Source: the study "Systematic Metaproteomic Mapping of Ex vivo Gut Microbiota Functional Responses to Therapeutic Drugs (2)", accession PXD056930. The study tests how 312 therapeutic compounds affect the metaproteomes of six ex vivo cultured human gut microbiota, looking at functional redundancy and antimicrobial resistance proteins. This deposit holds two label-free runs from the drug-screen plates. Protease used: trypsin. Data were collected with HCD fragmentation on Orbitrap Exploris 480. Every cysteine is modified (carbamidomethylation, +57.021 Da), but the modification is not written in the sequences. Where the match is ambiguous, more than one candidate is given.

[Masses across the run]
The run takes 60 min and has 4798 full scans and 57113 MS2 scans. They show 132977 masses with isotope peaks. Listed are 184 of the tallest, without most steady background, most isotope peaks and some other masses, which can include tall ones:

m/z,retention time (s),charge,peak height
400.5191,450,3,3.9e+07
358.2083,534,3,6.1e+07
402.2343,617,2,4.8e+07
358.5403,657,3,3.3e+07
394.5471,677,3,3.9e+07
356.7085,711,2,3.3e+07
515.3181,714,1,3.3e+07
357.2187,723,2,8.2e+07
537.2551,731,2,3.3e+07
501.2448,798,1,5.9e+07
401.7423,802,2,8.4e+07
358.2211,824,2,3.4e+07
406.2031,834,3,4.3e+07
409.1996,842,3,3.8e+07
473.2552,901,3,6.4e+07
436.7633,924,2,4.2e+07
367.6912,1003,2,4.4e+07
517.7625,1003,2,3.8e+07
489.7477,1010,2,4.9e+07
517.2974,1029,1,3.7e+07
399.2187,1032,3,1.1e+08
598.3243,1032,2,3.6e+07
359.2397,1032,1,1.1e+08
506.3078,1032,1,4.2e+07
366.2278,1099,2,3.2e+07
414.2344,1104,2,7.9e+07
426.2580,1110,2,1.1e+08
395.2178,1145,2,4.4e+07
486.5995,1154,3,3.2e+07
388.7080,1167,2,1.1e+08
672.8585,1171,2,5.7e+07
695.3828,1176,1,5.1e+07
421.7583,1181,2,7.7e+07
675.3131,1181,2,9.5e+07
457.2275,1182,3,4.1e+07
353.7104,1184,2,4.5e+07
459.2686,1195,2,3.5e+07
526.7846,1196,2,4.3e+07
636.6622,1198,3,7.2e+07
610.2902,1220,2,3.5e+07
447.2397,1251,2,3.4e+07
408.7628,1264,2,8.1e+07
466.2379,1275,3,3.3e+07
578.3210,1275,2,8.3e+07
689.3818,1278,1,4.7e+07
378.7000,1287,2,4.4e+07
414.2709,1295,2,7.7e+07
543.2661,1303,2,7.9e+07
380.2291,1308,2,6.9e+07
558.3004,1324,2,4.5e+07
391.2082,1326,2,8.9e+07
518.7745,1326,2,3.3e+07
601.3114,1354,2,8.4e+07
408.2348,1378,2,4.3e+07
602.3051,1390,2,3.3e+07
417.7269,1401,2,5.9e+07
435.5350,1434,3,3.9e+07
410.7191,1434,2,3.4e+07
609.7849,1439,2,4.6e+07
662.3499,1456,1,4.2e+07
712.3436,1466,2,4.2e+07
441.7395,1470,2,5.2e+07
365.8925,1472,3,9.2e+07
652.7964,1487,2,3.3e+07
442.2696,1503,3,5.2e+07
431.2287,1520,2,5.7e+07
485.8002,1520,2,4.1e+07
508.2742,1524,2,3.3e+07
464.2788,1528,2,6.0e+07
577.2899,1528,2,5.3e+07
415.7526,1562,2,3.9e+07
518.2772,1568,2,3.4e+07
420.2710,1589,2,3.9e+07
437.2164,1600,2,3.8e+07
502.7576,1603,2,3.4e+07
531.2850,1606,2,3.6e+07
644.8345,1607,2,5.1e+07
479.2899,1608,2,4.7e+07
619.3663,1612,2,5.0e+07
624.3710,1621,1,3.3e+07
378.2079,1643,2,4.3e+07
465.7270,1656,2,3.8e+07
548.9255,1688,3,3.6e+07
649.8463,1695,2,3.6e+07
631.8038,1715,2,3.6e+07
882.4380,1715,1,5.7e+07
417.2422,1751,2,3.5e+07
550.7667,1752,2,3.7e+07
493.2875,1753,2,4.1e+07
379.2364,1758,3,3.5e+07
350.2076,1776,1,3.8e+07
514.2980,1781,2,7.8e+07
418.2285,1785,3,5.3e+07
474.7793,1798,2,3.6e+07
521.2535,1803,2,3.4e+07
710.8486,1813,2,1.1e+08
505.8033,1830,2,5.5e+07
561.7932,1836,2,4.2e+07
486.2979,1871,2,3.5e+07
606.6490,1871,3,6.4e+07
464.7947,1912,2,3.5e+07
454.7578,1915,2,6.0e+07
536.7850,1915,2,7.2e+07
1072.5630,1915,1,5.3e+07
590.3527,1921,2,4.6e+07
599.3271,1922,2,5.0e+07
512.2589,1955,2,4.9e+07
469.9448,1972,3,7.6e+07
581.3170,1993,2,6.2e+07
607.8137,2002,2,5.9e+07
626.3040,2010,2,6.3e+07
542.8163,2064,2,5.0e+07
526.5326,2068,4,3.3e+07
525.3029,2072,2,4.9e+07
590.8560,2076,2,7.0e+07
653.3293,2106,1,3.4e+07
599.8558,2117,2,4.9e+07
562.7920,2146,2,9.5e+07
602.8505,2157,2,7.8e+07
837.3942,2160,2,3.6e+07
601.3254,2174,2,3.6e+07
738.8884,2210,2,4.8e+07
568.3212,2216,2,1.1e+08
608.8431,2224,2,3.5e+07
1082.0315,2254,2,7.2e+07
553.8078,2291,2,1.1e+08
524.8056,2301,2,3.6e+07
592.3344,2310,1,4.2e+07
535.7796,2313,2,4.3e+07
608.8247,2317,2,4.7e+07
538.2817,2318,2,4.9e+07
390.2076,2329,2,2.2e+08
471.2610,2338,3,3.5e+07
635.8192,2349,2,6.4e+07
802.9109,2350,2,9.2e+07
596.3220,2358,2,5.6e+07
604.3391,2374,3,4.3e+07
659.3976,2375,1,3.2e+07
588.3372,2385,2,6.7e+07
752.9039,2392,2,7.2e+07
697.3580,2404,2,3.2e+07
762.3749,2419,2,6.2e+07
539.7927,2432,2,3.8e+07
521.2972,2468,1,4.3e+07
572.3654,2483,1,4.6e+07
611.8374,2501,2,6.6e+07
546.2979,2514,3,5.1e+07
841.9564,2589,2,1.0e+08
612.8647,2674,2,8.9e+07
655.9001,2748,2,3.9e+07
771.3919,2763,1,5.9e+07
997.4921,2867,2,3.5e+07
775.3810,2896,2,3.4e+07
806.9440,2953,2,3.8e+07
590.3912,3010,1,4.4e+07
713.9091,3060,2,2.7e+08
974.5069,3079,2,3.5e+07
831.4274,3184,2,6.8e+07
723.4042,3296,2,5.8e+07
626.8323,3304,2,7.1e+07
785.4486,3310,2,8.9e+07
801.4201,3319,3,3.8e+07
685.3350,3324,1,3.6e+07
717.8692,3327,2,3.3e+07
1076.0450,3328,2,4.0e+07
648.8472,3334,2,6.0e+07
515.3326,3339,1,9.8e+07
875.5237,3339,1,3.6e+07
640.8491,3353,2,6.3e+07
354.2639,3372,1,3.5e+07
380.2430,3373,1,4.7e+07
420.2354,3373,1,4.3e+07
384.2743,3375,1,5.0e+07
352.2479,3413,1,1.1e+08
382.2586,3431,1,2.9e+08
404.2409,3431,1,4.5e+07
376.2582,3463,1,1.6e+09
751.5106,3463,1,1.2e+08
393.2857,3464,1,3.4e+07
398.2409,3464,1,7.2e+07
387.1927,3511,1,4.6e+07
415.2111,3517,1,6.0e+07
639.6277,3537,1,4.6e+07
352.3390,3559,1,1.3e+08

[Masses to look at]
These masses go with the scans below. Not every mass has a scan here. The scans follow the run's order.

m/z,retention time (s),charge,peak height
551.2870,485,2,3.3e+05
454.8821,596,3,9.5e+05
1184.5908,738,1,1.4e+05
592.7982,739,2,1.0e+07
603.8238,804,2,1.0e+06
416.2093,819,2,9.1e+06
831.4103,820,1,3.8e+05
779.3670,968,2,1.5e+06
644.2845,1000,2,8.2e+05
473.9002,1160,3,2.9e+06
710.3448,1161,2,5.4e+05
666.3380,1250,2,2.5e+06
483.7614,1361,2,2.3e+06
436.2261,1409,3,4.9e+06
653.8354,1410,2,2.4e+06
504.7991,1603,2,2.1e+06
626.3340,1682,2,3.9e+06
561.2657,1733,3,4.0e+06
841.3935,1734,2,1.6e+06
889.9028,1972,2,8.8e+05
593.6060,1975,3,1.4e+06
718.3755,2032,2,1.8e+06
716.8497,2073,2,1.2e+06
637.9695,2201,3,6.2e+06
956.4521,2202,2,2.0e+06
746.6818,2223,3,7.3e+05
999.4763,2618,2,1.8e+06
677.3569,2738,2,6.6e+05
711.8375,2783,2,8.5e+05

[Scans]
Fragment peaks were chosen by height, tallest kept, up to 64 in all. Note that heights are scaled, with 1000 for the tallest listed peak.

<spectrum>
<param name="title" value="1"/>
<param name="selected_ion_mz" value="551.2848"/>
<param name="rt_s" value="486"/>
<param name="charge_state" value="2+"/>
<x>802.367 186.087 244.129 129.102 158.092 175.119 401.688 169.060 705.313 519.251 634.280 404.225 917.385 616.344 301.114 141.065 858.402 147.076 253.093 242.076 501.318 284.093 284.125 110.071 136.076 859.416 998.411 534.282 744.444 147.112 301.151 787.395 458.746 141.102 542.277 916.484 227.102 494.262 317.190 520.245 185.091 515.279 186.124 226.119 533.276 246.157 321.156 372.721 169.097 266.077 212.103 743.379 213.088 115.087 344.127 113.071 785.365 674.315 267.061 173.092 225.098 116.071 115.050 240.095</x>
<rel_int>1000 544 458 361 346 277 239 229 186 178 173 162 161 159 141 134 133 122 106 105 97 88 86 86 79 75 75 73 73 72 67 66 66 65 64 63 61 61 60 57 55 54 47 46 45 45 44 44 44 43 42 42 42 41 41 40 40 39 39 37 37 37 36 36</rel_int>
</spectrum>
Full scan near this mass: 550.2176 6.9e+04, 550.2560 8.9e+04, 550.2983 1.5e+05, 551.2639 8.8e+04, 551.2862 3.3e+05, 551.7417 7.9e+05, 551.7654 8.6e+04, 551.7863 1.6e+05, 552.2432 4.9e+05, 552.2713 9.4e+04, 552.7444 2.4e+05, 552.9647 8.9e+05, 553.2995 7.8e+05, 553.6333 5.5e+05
Rank 1: GGAGDKDAIAAR
Certainty: 99%
Assigned peaks:
b2 115.050
a3 158.092
y1 175.119
b3 186.087
b4-H2O 225.098
y2 246.157
internal GAGD 301.114
internal GDK 301.151
y3 317.190
y7^2 372.721
y9^2 458.746
y10^2 494.262
y5 501.318
parent-H2O^2 542.277
y6 616.344
y7 744.444
b9 785.365
y9 916.484

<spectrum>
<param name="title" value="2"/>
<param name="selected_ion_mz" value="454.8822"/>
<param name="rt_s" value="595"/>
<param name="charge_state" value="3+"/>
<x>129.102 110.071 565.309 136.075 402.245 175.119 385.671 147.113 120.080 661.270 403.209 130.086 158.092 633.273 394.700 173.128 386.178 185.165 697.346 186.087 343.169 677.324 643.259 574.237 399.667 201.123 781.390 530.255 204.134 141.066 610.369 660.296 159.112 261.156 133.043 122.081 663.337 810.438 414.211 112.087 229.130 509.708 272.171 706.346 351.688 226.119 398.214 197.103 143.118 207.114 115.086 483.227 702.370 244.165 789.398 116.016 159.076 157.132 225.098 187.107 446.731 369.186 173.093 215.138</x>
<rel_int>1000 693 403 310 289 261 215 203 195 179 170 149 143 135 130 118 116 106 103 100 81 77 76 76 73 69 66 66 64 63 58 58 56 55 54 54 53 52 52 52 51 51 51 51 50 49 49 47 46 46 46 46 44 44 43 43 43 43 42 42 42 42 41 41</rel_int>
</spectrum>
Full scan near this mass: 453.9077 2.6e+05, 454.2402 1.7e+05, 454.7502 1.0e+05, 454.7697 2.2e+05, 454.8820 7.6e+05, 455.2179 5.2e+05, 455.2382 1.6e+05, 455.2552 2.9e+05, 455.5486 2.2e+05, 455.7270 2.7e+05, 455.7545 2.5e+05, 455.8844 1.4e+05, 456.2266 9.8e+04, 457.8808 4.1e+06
Rank 1: RADACSHYGVAR
Certainty: 99%
Assigned peaks:
immonium H 110.071
immonium R-NH3 112.087
immonium C(cam) 133.043
immonium Y 136.075
y1-NH3 158.092
y1 175.119
y2-NH3 229.130
b3 343.169
y6^2 351.688
b7^2 399.667
y4 402.245
b4 414.211
b9^2 509.708
y5 565.309
b5 574.237
a6 633.273
b6-H2O 643.259
b6 661.270
y6 702.370
y7 789.398

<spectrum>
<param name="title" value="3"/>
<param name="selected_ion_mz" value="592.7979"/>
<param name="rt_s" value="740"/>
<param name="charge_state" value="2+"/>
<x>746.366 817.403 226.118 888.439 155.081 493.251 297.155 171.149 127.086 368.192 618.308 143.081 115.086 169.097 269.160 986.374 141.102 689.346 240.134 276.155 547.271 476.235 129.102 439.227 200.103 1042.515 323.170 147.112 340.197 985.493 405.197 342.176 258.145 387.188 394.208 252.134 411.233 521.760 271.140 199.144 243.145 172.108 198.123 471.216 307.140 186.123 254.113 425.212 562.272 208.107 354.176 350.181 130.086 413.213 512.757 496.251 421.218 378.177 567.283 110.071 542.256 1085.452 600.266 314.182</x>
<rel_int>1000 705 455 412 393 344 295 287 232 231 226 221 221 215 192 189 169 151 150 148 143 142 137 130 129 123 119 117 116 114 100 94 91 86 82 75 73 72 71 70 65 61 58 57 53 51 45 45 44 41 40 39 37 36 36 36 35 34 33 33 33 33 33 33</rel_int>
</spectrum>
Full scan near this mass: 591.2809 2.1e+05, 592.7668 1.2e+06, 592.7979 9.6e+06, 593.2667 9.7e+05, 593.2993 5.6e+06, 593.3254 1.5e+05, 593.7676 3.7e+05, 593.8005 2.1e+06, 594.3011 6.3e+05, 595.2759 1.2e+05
Rank 1: AAGPAAGAAAAEEK
Certainty: 99%
Assigned peaks:
a2 115.086
internal GP-CO 127.086
y1-H2O 129.102
y1-NH3 130.086
internal PA-CO 141.102
b2 143.081
y1 147.112
internal GP 155.081
internal PA 169.097
a3 172.108
b3 200.103
internal AGP 226.118
internal PAA 240.134
y2-H2O 258.145
a4 269.160
internal AAGA 271.140
y2 276.155
b4 297.155
a5 340.197
b5-H2O 350.181
b5 368.192
y3-H2O 387.188
y3 405.197
a6 411.233
b6-H2O 421.218
b6 439.227
y4 476.235
y11^2 493.251
b7 496.251
y12-H2O^2 512.757
y12^2 521.760
y5 547.271
b8 567.283
y6 618.308
y7 689.346
y8 746.366
y9 817.403
y10 888.439
y11 985.493
y12 1042.515

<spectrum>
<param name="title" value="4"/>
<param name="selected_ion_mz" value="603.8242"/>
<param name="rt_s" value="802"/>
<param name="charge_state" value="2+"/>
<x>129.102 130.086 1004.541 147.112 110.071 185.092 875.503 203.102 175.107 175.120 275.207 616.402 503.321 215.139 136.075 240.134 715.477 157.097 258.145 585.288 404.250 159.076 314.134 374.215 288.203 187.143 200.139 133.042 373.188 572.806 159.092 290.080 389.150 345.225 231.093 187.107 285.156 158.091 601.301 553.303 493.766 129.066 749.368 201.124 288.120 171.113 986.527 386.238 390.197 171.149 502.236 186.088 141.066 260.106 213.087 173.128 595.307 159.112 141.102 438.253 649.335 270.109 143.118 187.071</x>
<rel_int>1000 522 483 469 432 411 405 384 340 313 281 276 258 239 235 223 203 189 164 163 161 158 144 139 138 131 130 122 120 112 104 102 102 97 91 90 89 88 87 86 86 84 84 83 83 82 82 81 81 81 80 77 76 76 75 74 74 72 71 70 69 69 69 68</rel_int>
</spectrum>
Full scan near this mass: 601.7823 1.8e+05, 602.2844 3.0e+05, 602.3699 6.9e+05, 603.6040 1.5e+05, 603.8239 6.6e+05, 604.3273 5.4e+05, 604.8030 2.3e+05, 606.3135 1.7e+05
Rank 1: TTECVIVEKK
Certainty: 99%
Assigned peaks:
y1-H2O 129.102
y1-NH3 130.086
immonium C(cam) 133.042
y1 147.112
a2 175.107
b2-H2O 185.092
b2 203.102
internal EK-H2O 240.134
internal EK 258.145
internal CV 260.106
y2 275.207
internal EC 290.080
b3-H2O 314.134
internal CVI 373.188
y3-H2O 386.238
internal ECV 389.150
y3 404.250
y7^2 438.253
y8-H2O^2 493.766
y4 503.321
y9^2 553.303
parent-NH3^2 595.307
y5 616.402
y6 715.477
y7 875.503
y8-H2O 986.527
y8 1004.541

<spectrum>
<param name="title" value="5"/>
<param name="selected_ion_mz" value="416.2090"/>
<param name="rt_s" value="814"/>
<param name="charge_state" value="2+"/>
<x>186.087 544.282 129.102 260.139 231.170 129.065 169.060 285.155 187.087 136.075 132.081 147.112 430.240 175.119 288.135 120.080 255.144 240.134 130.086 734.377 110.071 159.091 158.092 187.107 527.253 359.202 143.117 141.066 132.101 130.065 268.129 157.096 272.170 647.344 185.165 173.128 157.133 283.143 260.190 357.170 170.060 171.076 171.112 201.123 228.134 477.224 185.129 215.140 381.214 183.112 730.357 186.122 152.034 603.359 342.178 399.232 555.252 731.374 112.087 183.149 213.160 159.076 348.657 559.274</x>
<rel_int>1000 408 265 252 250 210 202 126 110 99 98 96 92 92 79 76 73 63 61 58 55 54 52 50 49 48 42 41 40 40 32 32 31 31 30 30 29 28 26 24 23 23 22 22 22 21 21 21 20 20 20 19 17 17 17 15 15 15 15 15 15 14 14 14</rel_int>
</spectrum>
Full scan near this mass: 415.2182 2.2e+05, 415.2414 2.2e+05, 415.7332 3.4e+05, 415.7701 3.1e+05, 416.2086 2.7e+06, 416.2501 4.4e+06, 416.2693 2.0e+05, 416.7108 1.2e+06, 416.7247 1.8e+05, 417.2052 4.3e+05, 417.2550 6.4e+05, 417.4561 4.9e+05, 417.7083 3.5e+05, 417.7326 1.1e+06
Rank 1: TWNASPR
Certainty: 99%
Assigned peaks:
immonium R-NH3 112.087
y1-NH3 158.092
immonium W 159.091
y1 175.119
y2-NH3 255.144
a2 260.139
y2 272.170
b2 288.135
y3-NH3 342.178
y6-NH3^2 357.170
y3 359.202
y4 430.240
y5-NH3 527.253
y5 544.282
y6 730.357

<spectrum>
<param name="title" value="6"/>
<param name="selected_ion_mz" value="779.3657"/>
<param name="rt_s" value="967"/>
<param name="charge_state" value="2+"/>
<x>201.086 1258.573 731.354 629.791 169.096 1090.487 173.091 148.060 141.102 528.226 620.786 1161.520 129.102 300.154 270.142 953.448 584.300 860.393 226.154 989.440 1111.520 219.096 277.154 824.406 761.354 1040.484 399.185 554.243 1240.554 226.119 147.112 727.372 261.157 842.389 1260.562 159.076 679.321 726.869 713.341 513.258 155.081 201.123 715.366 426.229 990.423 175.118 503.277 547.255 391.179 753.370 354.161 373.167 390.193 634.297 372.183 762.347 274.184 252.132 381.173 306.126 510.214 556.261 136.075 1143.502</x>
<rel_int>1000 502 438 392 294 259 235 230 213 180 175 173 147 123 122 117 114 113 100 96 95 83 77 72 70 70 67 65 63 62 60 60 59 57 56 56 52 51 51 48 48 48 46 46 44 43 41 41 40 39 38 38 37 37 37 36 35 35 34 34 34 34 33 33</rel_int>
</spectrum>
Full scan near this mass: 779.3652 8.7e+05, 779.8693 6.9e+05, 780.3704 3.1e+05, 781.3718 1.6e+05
Rank 1: VEAPATEEPKAESAE
Certainty: 99%
Assigned peaks:
internal AP-CO 141.102
y1 148.060
internal AT-H2O 155.081
internal SA 159.076
internal AP 169.096
internal AT 173.091
y2-H2O 201.086
a2 201.123
y2 219.096
internal PK 226.154
internal PAT-H2O 252.132
internal PAT 270.142
b3 300.154
y3 306.126
internal PATE 399.185
internal PATEE 528.226
internal PKAESA 584.300
y12-H2O^2 620.786
y12^2 629.791
y6 634.297
y7-H2O 713.341
y7 731.354
y8-H2O 842.389
y8 860.393
y9 989.440
y10 1090.487
y11-H2O 1143.502
y11 1161.520
y12-H2O 1240.554
y12 1258.573

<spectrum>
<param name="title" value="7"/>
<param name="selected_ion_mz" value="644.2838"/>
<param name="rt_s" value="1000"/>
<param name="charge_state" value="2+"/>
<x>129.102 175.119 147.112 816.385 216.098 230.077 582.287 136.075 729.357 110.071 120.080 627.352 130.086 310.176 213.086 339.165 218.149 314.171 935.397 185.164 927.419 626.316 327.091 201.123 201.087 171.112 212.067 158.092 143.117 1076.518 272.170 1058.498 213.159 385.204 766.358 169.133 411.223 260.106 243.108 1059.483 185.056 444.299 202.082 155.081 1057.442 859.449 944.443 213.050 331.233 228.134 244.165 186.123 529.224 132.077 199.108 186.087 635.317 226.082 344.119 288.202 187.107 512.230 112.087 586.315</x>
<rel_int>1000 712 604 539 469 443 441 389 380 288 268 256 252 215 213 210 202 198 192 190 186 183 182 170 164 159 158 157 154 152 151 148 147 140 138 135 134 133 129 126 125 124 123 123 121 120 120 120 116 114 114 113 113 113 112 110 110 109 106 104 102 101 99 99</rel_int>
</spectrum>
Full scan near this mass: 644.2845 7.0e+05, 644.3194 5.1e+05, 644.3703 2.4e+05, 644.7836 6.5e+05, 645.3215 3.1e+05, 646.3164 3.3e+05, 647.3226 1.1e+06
Rank 1: DNNQSFGNTYK
Certainty: 99%
Assigned peaks:
immonium F 120.080
y1-H2O 129.102
y1-NH3 130.086
immonium Y 136.075
y1 147.112
a2 202.082
b2-H2O 212.067
b2-NH3 213.050
b2 230.077
y2 310.176
b3-NH3 327.091
b3 344.119
y3 411.223
y5 582.287
y6 729.357
y7 816.385
y8-NH3 927.419
y8 944.443
y9 1058.498

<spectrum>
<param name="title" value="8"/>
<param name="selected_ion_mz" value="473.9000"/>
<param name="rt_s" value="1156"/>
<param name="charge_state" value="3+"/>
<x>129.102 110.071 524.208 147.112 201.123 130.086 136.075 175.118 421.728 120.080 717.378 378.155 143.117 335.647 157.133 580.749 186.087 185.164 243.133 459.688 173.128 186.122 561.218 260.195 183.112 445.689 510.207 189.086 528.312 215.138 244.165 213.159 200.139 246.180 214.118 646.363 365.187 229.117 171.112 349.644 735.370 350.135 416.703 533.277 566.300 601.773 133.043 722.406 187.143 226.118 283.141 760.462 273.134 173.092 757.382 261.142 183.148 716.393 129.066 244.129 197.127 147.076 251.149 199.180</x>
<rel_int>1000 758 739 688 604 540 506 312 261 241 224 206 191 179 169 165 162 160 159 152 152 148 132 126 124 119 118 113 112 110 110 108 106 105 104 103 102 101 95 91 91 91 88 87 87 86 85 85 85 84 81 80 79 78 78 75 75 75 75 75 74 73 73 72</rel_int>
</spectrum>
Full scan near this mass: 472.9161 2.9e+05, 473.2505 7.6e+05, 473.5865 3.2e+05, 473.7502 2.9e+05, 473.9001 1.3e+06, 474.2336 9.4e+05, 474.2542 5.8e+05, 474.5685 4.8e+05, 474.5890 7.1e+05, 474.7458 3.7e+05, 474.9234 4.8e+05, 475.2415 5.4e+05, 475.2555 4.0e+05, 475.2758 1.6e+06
Rank 1: SRDDSHGYELIK
Certainty: 99%
Assigned peaks:
immonium H 110.071
y1-H2O 129.102
y1-NH3 130.086
immonium Y 136.075
y1 147.112
y3^2 187.143
y2 260.195
b6^2 349.644
internal GYE 350.135
b7^2 378.155
b8^2 459.688
b9^2 524.208
b5 561.218
b10^2 580.749
y6 722.406

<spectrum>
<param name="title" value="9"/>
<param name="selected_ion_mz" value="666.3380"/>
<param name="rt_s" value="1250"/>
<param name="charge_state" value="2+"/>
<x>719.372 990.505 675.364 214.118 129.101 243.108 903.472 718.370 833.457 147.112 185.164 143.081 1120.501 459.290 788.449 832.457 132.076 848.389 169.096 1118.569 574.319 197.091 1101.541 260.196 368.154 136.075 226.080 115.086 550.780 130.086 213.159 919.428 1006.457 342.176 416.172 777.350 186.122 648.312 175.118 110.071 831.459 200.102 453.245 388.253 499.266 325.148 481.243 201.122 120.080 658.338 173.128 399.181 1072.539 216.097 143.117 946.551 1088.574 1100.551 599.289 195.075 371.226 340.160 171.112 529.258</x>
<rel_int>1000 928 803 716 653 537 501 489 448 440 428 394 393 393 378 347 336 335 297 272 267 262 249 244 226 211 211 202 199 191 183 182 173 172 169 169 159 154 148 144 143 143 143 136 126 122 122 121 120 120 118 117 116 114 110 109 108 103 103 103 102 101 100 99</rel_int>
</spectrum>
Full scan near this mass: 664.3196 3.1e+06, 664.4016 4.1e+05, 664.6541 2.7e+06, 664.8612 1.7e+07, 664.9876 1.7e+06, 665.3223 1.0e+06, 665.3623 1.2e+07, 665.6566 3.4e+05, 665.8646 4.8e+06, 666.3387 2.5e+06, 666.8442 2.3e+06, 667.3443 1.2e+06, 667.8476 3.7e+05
Rank 1: VNQSDITDAQIK
Certainty: 90%
Assigned peaks:
y1-H2O 129.101
y1-NH3 130.086
y1 147.112
a2 186.122
b2-NH3 197.091
internal AQ 200.102
b2 214.118
internal QS 216.097
internal NQ 243.108
y2 260.196
b3-NH3 325.148
b3 342.176
y3-NH3 371.226
y3 388.253
internal TDAQ 416.172
y4 459.290
y10-H2O^2 550.780
y5 574.319
y6-NH3 658.338
y6 675.364
y7 788.449
y8 903.472
y9 990.505
y10-H2O 1100.551
y10-NH3 1101.541
y10 1118.569

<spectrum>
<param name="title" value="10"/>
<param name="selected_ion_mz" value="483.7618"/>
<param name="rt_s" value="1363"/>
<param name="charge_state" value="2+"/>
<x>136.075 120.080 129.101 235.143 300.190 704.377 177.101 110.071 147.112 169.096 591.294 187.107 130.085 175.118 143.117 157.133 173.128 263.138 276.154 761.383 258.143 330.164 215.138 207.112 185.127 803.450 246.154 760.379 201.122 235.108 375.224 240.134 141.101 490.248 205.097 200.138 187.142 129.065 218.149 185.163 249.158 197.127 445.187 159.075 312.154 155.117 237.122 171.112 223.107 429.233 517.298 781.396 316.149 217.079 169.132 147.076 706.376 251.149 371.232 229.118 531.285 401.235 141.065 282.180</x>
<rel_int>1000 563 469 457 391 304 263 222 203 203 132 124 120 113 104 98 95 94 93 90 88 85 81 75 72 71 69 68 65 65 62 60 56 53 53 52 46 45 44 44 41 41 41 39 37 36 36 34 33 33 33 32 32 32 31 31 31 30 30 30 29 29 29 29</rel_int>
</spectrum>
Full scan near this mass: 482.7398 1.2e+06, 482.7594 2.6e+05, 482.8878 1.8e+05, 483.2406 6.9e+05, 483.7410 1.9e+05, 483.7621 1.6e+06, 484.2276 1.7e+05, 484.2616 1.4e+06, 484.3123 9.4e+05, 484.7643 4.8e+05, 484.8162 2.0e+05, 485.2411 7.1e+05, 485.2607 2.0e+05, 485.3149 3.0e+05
Rank 1: YVITDVEK
Certainty: 99%
Assigned peaks:
y1-H2O 129.101
y1-NH3 130.085
immonium Y 136.075
y1 147.112
a2 235.143
y2-H2O 258.143
b2 263.138
y2 276.154
internal ITD-H2O 312.154
internal TDV 316.149
internal ITD 330.164
y3 375.224
internal VITD 429.233
y4 490.248
y5 591.294
y6 704.377
y7 803.450

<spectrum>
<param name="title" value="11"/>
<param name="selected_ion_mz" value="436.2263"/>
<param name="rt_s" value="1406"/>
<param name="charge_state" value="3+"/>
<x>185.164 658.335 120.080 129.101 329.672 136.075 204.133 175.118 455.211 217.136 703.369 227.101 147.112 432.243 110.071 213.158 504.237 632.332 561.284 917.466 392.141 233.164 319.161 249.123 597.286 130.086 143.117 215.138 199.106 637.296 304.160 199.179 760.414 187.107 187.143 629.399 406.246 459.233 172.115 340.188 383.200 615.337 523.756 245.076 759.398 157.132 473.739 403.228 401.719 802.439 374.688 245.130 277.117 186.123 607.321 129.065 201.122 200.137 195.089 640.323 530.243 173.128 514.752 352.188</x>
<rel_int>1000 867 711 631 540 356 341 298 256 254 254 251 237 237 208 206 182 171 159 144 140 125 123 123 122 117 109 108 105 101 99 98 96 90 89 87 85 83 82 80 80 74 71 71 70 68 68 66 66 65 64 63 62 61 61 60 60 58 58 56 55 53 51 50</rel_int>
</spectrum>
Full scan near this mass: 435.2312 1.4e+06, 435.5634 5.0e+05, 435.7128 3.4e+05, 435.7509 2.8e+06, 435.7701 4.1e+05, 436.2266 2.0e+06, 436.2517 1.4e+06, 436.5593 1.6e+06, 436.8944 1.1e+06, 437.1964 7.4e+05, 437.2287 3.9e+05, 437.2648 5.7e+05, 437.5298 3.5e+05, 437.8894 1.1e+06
Rank 1: IFEDVAKAEER
Certainty: 99%
Assigned peaks:
immonium F 120.080
y1 175.118
a2 233.164
y2 304.160
y6^2 352.188
internal FED 392.141
y7^2 401.719
y8^2 459.233
y4 504.237
y9-H2O^2 514.752
y9^2 523.756
y10^2 597.286
y5 632.332
y6 703.369
y7 802.439
y8 917.466

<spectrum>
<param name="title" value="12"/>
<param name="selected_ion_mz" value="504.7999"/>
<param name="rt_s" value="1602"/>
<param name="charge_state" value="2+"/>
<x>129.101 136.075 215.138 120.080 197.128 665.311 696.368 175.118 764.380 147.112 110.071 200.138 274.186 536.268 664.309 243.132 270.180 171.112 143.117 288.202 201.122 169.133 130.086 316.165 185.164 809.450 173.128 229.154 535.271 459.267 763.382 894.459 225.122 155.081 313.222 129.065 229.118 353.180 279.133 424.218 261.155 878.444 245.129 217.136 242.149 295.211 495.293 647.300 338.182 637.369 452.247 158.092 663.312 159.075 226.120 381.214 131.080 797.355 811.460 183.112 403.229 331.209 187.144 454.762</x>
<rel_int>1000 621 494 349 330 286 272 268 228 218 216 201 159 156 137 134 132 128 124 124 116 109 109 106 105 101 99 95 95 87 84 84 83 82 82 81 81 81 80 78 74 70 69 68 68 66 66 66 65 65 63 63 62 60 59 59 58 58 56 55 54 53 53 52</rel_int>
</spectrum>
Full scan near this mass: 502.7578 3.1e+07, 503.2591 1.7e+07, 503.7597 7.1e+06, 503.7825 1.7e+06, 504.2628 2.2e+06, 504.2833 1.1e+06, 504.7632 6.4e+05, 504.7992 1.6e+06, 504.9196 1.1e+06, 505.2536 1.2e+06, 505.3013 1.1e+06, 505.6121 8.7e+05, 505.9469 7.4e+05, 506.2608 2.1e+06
Rank 1: AKLPFAYAK
Certainty: 99%
Assigned peaks:
immonium F 120.080
y1-H2O 129.101
y1-NH3 130.086
immonium Y 136.075
y1 147.112
b2-NH3 183.112
b4-NH3^2 197.128
b2 200.138
y2-NH3 201.122
b3-H2O 295.211
b3 313.222
internal PFA 316.165
y3 381.214
y4 452.247
y6 696.368
y7 809.450

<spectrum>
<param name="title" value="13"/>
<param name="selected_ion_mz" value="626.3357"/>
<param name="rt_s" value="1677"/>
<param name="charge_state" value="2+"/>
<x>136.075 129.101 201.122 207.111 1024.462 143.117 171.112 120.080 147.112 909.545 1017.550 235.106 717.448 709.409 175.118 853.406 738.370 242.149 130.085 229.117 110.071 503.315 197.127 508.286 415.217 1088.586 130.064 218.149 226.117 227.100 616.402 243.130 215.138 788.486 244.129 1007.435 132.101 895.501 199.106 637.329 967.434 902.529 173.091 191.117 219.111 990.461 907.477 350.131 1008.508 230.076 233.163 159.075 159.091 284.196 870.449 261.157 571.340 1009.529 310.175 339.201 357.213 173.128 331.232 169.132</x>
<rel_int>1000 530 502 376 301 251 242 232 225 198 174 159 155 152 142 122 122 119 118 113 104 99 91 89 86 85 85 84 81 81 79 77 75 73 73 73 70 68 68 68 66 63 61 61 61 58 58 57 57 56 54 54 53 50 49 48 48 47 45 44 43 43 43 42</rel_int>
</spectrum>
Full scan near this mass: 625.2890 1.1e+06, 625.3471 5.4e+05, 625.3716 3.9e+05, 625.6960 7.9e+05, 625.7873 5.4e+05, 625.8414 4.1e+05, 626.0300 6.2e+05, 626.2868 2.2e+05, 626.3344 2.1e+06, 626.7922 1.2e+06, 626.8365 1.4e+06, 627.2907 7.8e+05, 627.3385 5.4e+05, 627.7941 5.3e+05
Rank 1: YADNATITALAK
Certainty: 99%
Assigned peaks:
y1-H2O 129.101
y1-NH3 130.085
immonium Y 136.075
y1 147.112
internal AT 173.091
internal TI-H2O 197.127
y2-NH3 201.122
a2 207.111
internal TI 215.138
y2 218.149
internal DN 230.076
b2 235.106
y3 331.232
b3 350.131
internal TALA 357.213
y5 503.315
y6 616.402
y7 717.448
y8 788.486
y9 902.529
y10 1017.550
y11 1088.586

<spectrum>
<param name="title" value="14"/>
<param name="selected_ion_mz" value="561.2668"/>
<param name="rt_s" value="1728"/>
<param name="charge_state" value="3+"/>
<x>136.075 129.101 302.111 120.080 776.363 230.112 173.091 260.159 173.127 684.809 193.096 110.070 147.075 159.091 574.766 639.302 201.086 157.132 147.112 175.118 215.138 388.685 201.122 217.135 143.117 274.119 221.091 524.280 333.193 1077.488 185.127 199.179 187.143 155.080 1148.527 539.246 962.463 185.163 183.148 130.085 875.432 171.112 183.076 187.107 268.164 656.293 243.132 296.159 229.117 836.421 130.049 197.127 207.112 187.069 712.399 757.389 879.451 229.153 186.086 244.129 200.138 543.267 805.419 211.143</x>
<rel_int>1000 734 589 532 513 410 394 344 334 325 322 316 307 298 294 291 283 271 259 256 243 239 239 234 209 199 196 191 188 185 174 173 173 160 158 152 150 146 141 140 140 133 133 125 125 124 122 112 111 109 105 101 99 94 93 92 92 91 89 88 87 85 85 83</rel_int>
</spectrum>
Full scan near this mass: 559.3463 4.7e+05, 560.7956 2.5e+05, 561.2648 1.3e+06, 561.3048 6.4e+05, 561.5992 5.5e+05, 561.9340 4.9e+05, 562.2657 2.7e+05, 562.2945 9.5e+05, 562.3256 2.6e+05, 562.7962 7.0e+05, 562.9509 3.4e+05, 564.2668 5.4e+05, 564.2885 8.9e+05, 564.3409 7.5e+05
Rank 1: EAIGYADSVHDYVSR
Certainty: 99%
Assigned peaks:
immonium H 110.070
immonium Y 136.075
a2 173.091
y1 175.118
b2-H2O 183.076
b2 201.086
b3-H2O 296.159
y6^2 388.685
y4 524.280
y9^2 539.246
y10^2 574.766
y5 639.302
y11^2 656.293
y12^2 684.809
y6 776.363
y7 875.432
y8 962.463
y9 1077.488
y10 1148.527

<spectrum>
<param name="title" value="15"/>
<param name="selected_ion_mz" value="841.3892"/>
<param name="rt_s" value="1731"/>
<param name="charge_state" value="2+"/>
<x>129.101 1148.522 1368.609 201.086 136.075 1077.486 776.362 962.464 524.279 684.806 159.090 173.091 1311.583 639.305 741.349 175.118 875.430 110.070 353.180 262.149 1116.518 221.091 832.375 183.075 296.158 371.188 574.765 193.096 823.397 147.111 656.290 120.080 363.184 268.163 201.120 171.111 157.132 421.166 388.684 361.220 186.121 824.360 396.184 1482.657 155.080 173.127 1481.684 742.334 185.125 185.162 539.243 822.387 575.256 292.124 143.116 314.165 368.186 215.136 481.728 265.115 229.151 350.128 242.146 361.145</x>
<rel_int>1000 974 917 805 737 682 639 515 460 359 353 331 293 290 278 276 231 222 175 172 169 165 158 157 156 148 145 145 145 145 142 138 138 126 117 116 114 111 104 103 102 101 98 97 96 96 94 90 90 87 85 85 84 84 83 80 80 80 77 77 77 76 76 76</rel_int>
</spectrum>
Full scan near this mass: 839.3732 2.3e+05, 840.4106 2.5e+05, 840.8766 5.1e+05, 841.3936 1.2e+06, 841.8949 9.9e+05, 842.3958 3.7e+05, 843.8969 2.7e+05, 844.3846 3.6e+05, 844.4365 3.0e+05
The same neutral mass as scan 14, at another charge and at about the same time. The peaks in common include scan 14's y7, y8, y9, y9^2, y10, y10^2, y11^2 and y12^2.
Rank 1: EAIGYADSVHDYVSR
Certainty: 99%
Assigned peaks:
immonium H 110.070
immonium Y 136.075
internal IG-CO 143.116
internal AI-CO 157.132
internal IG 171.111
a2 173.091
y1 175.118
b2-H2O 183.075
internal AI 185.125
internal GY-CO 193.096
b2 201.086
internal GY 221.091
internal AIG 242.146
y2 262.149
internal GYA 292.124
b3-H2O 296.158
b3 314.165
b4-H2O 353.180
y3 361.220
b4 371.188
y4 524.279
y9^2 539.243
y10^2 574.765
y5 639.305
y11^2 656.290
y12^2 684.806
y13^2 741.349
y6 776.362
parent-H2O^2 832.375
y7 875.430
y8 962.464
y9 1077.486
y10 1148.522
y11 1311.583
y12 1368.609
y13 1481.684

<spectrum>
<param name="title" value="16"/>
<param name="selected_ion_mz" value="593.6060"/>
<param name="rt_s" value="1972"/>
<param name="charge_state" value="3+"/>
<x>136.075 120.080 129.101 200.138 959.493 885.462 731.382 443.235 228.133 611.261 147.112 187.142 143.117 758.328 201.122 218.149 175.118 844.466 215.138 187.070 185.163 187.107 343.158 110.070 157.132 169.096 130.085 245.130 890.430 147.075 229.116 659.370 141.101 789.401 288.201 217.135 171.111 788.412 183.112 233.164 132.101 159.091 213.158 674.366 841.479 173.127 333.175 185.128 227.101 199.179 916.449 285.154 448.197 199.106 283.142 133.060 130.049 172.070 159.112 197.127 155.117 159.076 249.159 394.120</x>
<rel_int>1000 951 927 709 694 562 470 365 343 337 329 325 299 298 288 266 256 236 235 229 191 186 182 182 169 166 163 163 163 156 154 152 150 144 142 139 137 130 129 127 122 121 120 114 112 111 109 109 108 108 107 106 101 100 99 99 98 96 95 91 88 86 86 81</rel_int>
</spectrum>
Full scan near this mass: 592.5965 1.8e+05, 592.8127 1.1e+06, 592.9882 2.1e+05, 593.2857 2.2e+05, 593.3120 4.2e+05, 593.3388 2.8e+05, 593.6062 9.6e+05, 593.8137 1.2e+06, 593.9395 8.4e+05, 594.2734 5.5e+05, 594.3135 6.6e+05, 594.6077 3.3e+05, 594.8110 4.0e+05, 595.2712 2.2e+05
Rank 1: VDYKGGVGNMFYDDAK
Certainty: 90%
Assigned peaks:
immonium F 120.080
y1-H2O 129.101
y1-NH3 130.085
immonium Y 136.075
y1 147.112
a2 187.107
y2-H2O 200.138
y2-NH3 201.122
y2 218.149
y3 333.175
internal YDD 394.120
y4 448.197
y5 611.261
y6 758.328
b9 890.430

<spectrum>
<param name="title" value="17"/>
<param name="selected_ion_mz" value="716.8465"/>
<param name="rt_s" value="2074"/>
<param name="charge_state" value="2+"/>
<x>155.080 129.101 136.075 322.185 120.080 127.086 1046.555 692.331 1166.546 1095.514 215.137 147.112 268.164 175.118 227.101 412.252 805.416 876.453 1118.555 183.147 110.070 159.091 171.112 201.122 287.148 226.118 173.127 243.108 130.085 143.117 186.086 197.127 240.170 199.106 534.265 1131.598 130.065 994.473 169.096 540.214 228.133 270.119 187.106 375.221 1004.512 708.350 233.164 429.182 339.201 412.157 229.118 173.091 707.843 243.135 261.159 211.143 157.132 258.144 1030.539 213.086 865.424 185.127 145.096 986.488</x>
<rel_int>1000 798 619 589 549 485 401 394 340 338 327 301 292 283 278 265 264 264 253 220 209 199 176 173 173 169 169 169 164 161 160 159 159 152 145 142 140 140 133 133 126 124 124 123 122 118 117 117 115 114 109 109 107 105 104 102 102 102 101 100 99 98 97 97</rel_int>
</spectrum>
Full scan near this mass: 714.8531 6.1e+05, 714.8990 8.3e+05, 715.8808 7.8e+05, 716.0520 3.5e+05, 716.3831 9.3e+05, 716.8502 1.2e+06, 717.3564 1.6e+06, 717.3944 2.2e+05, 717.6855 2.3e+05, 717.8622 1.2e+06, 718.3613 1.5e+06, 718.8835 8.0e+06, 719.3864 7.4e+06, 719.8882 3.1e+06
Rank 1: GFIEQLTAHCEK
Certainty: 60%
Assigned peaks:
immonium H 110.070
immonium F 120.080
y1-H2O 129.101
y1-NH3 130.085
y1 147.112
y2-H2O 258.144
parent-H2O^2 707.843
parent-H2O^2 M+1 708.350
y8 986.488

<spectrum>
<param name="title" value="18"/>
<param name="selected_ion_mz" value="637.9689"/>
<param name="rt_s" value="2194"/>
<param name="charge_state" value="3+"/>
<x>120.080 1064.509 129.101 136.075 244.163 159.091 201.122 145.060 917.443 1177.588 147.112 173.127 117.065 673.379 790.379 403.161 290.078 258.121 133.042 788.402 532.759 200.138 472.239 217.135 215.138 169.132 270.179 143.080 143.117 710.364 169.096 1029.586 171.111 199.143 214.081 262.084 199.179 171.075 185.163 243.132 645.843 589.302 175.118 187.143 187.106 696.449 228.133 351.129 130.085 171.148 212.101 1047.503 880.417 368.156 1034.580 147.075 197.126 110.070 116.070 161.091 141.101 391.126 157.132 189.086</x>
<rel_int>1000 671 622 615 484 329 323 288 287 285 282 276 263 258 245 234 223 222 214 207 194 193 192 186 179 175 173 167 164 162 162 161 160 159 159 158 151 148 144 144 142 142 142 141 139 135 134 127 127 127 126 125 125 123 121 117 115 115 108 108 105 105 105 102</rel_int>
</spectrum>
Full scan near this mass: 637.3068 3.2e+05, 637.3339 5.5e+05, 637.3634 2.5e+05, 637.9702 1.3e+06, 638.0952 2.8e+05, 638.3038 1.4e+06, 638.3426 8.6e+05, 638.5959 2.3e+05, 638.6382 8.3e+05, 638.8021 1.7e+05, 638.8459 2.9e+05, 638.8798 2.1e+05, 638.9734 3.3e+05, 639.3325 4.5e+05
Rank 1: GSSTCELIFEDCRIPK
Certainty: 99%
Assigned peaks:
a2 117.065
immonium F 120.080
y1-H2O 129.101
y1-NH3 130.085
immonium C(cam) 133.042
b2 145.060
y1 147.112
b3-H2O 214.081
y2 244.163
internal TCE 391.126
internal CEL 403.161
y8^2 532.759
y9^2 589.302
y10^2 645.843
y5 673.379
y11^2 710.364
y6 788.402
y12^2 790.379
y7 917.443
y8 1064.509
y9 1177.588

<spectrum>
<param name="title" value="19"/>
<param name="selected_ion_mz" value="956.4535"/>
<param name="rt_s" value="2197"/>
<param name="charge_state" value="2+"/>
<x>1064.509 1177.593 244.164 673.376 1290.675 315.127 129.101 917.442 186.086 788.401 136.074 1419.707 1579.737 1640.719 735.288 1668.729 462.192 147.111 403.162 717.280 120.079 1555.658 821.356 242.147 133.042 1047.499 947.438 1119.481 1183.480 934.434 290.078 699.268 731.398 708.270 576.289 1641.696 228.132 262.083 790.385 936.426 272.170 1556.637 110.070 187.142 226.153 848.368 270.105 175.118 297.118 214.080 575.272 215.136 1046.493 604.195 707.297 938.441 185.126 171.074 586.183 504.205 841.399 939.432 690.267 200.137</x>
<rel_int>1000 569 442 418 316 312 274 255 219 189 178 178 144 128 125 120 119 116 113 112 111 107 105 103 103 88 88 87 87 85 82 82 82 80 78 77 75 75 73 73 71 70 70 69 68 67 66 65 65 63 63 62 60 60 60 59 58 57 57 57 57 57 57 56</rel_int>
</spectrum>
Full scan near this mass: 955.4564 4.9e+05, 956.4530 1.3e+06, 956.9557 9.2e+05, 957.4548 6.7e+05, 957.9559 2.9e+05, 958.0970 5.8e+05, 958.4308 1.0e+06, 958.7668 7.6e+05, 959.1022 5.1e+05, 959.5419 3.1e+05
Same neutral mass as scan 18, at another charge and at about the same time. Recurring here: scan 18's y1, y2, y5, y6, y7, y8, y9 and y12^2.
Rank 1: GSSTCELIFEDCRIPK
Certainty: 99%
Assigned peaks:
immonium F 120.079
y1-H2O 129.101
immonium C(cam) 133.042
y1 147.111
b3-H2O 214.080
y2-H2O 226.153
y2 244.164
internal TC 262.083
internal CE 290.078
b4-H2O 315.127
internal CEL 403.162
internal TCEL 504.205
b6-H2O 604.195
y5 673.376
a7 707.297
b7-H2O 717.280
b7 735.288
y6 788.401
y12^2 790.385
b8 848.368
y7 917.442
parent-H2O^2 947.438
y8-H2O 1046.493
y8 1064.509
y9 1177.593
y10 1290.675
y11 1419.707
b13 1555.658
y12 1579.737
a14 1640.719
b14 1668.729

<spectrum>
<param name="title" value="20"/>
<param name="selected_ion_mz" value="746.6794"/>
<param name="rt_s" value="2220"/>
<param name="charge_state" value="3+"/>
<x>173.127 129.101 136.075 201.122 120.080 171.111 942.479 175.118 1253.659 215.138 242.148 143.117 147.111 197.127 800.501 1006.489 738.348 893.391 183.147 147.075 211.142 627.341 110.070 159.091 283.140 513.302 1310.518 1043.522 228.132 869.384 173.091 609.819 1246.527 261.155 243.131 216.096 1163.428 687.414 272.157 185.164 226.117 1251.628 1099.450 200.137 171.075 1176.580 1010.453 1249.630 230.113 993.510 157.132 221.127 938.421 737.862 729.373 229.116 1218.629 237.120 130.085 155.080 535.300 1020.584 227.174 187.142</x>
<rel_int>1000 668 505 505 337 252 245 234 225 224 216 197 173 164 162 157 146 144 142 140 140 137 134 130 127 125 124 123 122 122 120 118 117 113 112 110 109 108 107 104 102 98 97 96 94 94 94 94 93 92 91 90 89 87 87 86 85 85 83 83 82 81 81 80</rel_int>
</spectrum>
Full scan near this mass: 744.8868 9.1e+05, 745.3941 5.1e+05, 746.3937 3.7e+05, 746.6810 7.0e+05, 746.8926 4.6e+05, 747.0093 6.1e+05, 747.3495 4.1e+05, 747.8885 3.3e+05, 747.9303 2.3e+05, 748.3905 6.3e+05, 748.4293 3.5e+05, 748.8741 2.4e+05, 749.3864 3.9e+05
Rank 1: TVATQSLNIFGDHSDVM(ox)ACR
Certainty: 90%
Assigned peaks:
immonium H 110.070
immonium F 120.080
a2 173.127
y1 175.118
b2 201.122
b3 272.157
y15^2 869.384
y18-H2O^2 1010.453
y10-CH4SO 1099.450
y11-CH4SO 1246.527
y11 1310.518

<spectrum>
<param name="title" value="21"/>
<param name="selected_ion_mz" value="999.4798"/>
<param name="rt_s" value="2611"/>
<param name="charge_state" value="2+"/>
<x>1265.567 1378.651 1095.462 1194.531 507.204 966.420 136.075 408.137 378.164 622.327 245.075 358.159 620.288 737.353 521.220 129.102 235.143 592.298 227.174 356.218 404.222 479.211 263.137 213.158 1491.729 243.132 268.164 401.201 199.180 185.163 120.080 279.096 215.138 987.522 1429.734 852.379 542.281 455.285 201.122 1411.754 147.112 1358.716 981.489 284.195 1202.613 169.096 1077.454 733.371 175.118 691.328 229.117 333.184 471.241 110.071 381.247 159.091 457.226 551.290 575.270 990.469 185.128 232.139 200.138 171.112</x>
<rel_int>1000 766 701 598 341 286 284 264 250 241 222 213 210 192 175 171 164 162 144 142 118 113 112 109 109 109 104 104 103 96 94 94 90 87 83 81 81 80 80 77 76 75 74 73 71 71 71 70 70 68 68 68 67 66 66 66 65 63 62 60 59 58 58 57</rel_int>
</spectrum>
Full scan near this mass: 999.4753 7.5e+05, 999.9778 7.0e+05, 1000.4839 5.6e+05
Rank 1: VYDEIIAVENDDAFATGR
Certainty: 99%
Assigned peaks:
immonium F 120.080
immonium Y 136.075
internal AV 171.112
y1 175.118
internal IA 185.128
internal II-CO 199.180
internal VE-CO 201.122
internal EI-CO 215.138
internal II 227.174
internal VE 229.117
y2 232.139
a2 235.143
internal EI 243.132
internal DE 245.075
b2 263.137
internal YD 279.096
internal IAV 284.195
y3 333.184
internal EII 356.218
internal DEI 358.159
b3 378.164
y4 404.222
internal YDE 408.137
internal DEII 471.241
a4 479.211
b4 507.204
internal YDEI 521.220
y5 551.290
a5 592.298
b5 620.288
y6 622.327
b6 733.371
y7 737.353
y8 852.379
y9 966.420
parent-H2O^2 990.469
y10-H2O 1077.454
y10 1095.462
y11 1194.531
y12 1265.567
y13 1378.651
y14 1491.729

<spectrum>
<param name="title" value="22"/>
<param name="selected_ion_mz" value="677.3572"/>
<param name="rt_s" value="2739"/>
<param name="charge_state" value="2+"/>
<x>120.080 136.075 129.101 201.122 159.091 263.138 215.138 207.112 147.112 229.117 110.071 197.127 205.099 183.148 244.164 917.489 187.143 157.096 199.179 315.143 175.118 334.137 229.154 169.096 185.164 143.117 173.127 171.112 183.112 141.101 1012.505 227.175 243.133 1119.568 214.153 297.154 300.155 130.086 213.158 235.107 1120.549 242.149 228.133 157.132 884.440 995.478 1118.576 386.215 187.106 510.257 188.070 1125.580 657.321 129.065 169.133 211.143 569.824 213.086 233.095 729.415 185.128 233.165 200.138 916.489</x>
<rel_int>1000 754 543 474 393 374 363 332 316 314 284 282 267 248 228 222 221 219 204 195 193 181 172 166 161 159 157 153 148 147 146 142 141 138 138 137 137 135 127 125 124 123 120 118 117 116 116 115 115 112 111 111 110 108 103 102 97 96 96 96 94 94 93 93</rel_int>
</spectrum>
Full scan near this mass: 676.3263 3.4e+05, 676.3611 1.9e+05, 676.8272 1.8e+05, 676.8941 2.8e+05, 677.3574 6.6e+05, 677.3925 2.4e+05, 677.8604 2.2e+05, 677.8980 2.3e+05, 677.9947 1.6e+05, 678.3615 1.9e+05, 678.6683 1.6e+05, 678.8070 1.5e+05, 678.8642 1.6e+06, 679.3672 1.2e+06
Rank 1: EVIQNLFFSEK
Certainty: 99%
Assigned peaks:
immonium F 120.080
y1-H2O 129.101
y1-NH3 130.086
y1 147.112
a2 201.122
b2 229.117
y4 510.257
y5 657.321
y7 884.440
y8-NH3 995.478
y8 1012.505
y9 1125.580

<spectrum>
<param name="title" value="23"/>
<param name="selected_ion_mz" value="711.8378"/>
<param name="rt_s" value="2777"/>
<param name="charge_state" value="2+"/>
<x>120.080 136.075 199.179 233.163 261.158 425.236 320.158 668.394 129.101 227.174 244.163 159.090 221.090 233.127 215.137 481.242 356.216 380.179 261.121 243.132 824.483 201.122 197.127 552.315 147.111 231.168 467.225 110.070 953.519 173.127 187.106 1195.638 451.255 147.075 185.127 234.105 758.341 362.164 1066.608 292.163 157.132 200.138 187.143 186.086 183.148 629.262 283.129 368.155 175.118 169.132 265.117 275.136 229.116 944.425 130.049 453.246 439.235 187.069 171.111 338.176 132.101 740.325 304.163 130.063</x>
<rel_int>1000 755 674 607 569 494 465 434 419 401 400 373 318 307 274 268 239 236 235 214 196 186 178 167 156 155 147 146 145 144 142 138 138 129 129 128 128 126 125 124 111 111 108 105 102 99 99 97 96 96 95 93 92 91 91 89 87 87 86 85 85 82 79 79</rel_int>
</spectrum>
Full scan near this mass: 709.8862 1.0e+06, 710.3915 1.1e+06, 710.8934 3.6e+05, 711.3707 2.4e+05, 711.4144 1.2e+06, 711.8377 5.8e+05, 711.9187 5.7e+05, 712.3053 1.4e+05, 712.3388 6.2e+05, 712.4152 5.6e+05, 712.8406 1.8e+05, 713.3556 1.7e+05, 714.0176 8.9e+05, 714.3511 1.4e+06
Rank 1: SIHFDSAWVPYT
Certainty: 80%
Assigned peaks:
immonium H 110.070
immonium F 120.080
immonium Y 136.075
immonium W 159.090
a2 173.127
b2 201.122
y2-H2O 265.117
y2 283.129
b3 338.176
y3-H2O 362.164
y3 380.179
b7-H2O 740.325
b7 758.341
b8 944.425

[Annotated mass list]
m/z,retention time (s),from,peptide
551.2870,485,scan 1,GGAGDKDAIAAR
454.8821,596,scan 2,RADACSHYGVAR
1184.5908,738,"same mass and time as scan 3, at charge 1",AAGPAAGAAAAEEK
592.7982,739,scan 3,AAGPAAGAAAAEEK
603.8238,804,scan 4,TTECVIVEKK
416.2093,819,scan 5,TWNASPR
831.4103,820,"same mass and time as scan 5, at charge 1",TWNASPR
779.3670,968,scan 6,VEAPATEEPKAESAE
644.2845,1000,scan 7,DNNQSFGNTYK
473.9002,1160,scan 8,SRDDSHGYELIK
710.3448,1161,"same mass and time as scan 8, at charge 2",SRDDSHGYELIK
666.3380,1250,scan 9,VNQSDITDAQIK
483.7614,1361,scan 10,YVITDVEK
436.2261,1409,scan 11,IFEDVAKAEER
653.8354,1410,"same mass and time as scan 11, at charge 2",IFEDVAKAEER
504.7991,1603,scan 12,AKLPFAYAK
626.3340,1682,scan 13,YADNATITALAK
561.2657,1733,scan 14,EAIGYADSVHDYVSR
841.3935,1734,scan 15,EAIGYADSVHDYVSR
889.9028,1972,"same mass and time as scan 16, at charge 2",VDYKGGVGNMFYDDAK
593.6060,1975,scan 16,VDYKGGVGNMFYDDAK
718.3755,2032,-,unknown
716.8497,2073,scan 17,GFIEQLTAHCEK (uncertain)
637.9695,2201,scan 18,GSSTCELIFEDCRIPK
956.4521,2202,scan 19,GSSTCELIFEDCRIPK
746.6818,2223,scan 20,TVATQSLNIFGDHSDVM(ox)ACR
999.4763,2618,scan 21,VYDEIIAVENDDAFATGR
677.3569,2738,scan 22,EVIQNLFFSEK
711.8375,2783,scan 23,SIHFDSAWVPYT (uncertain)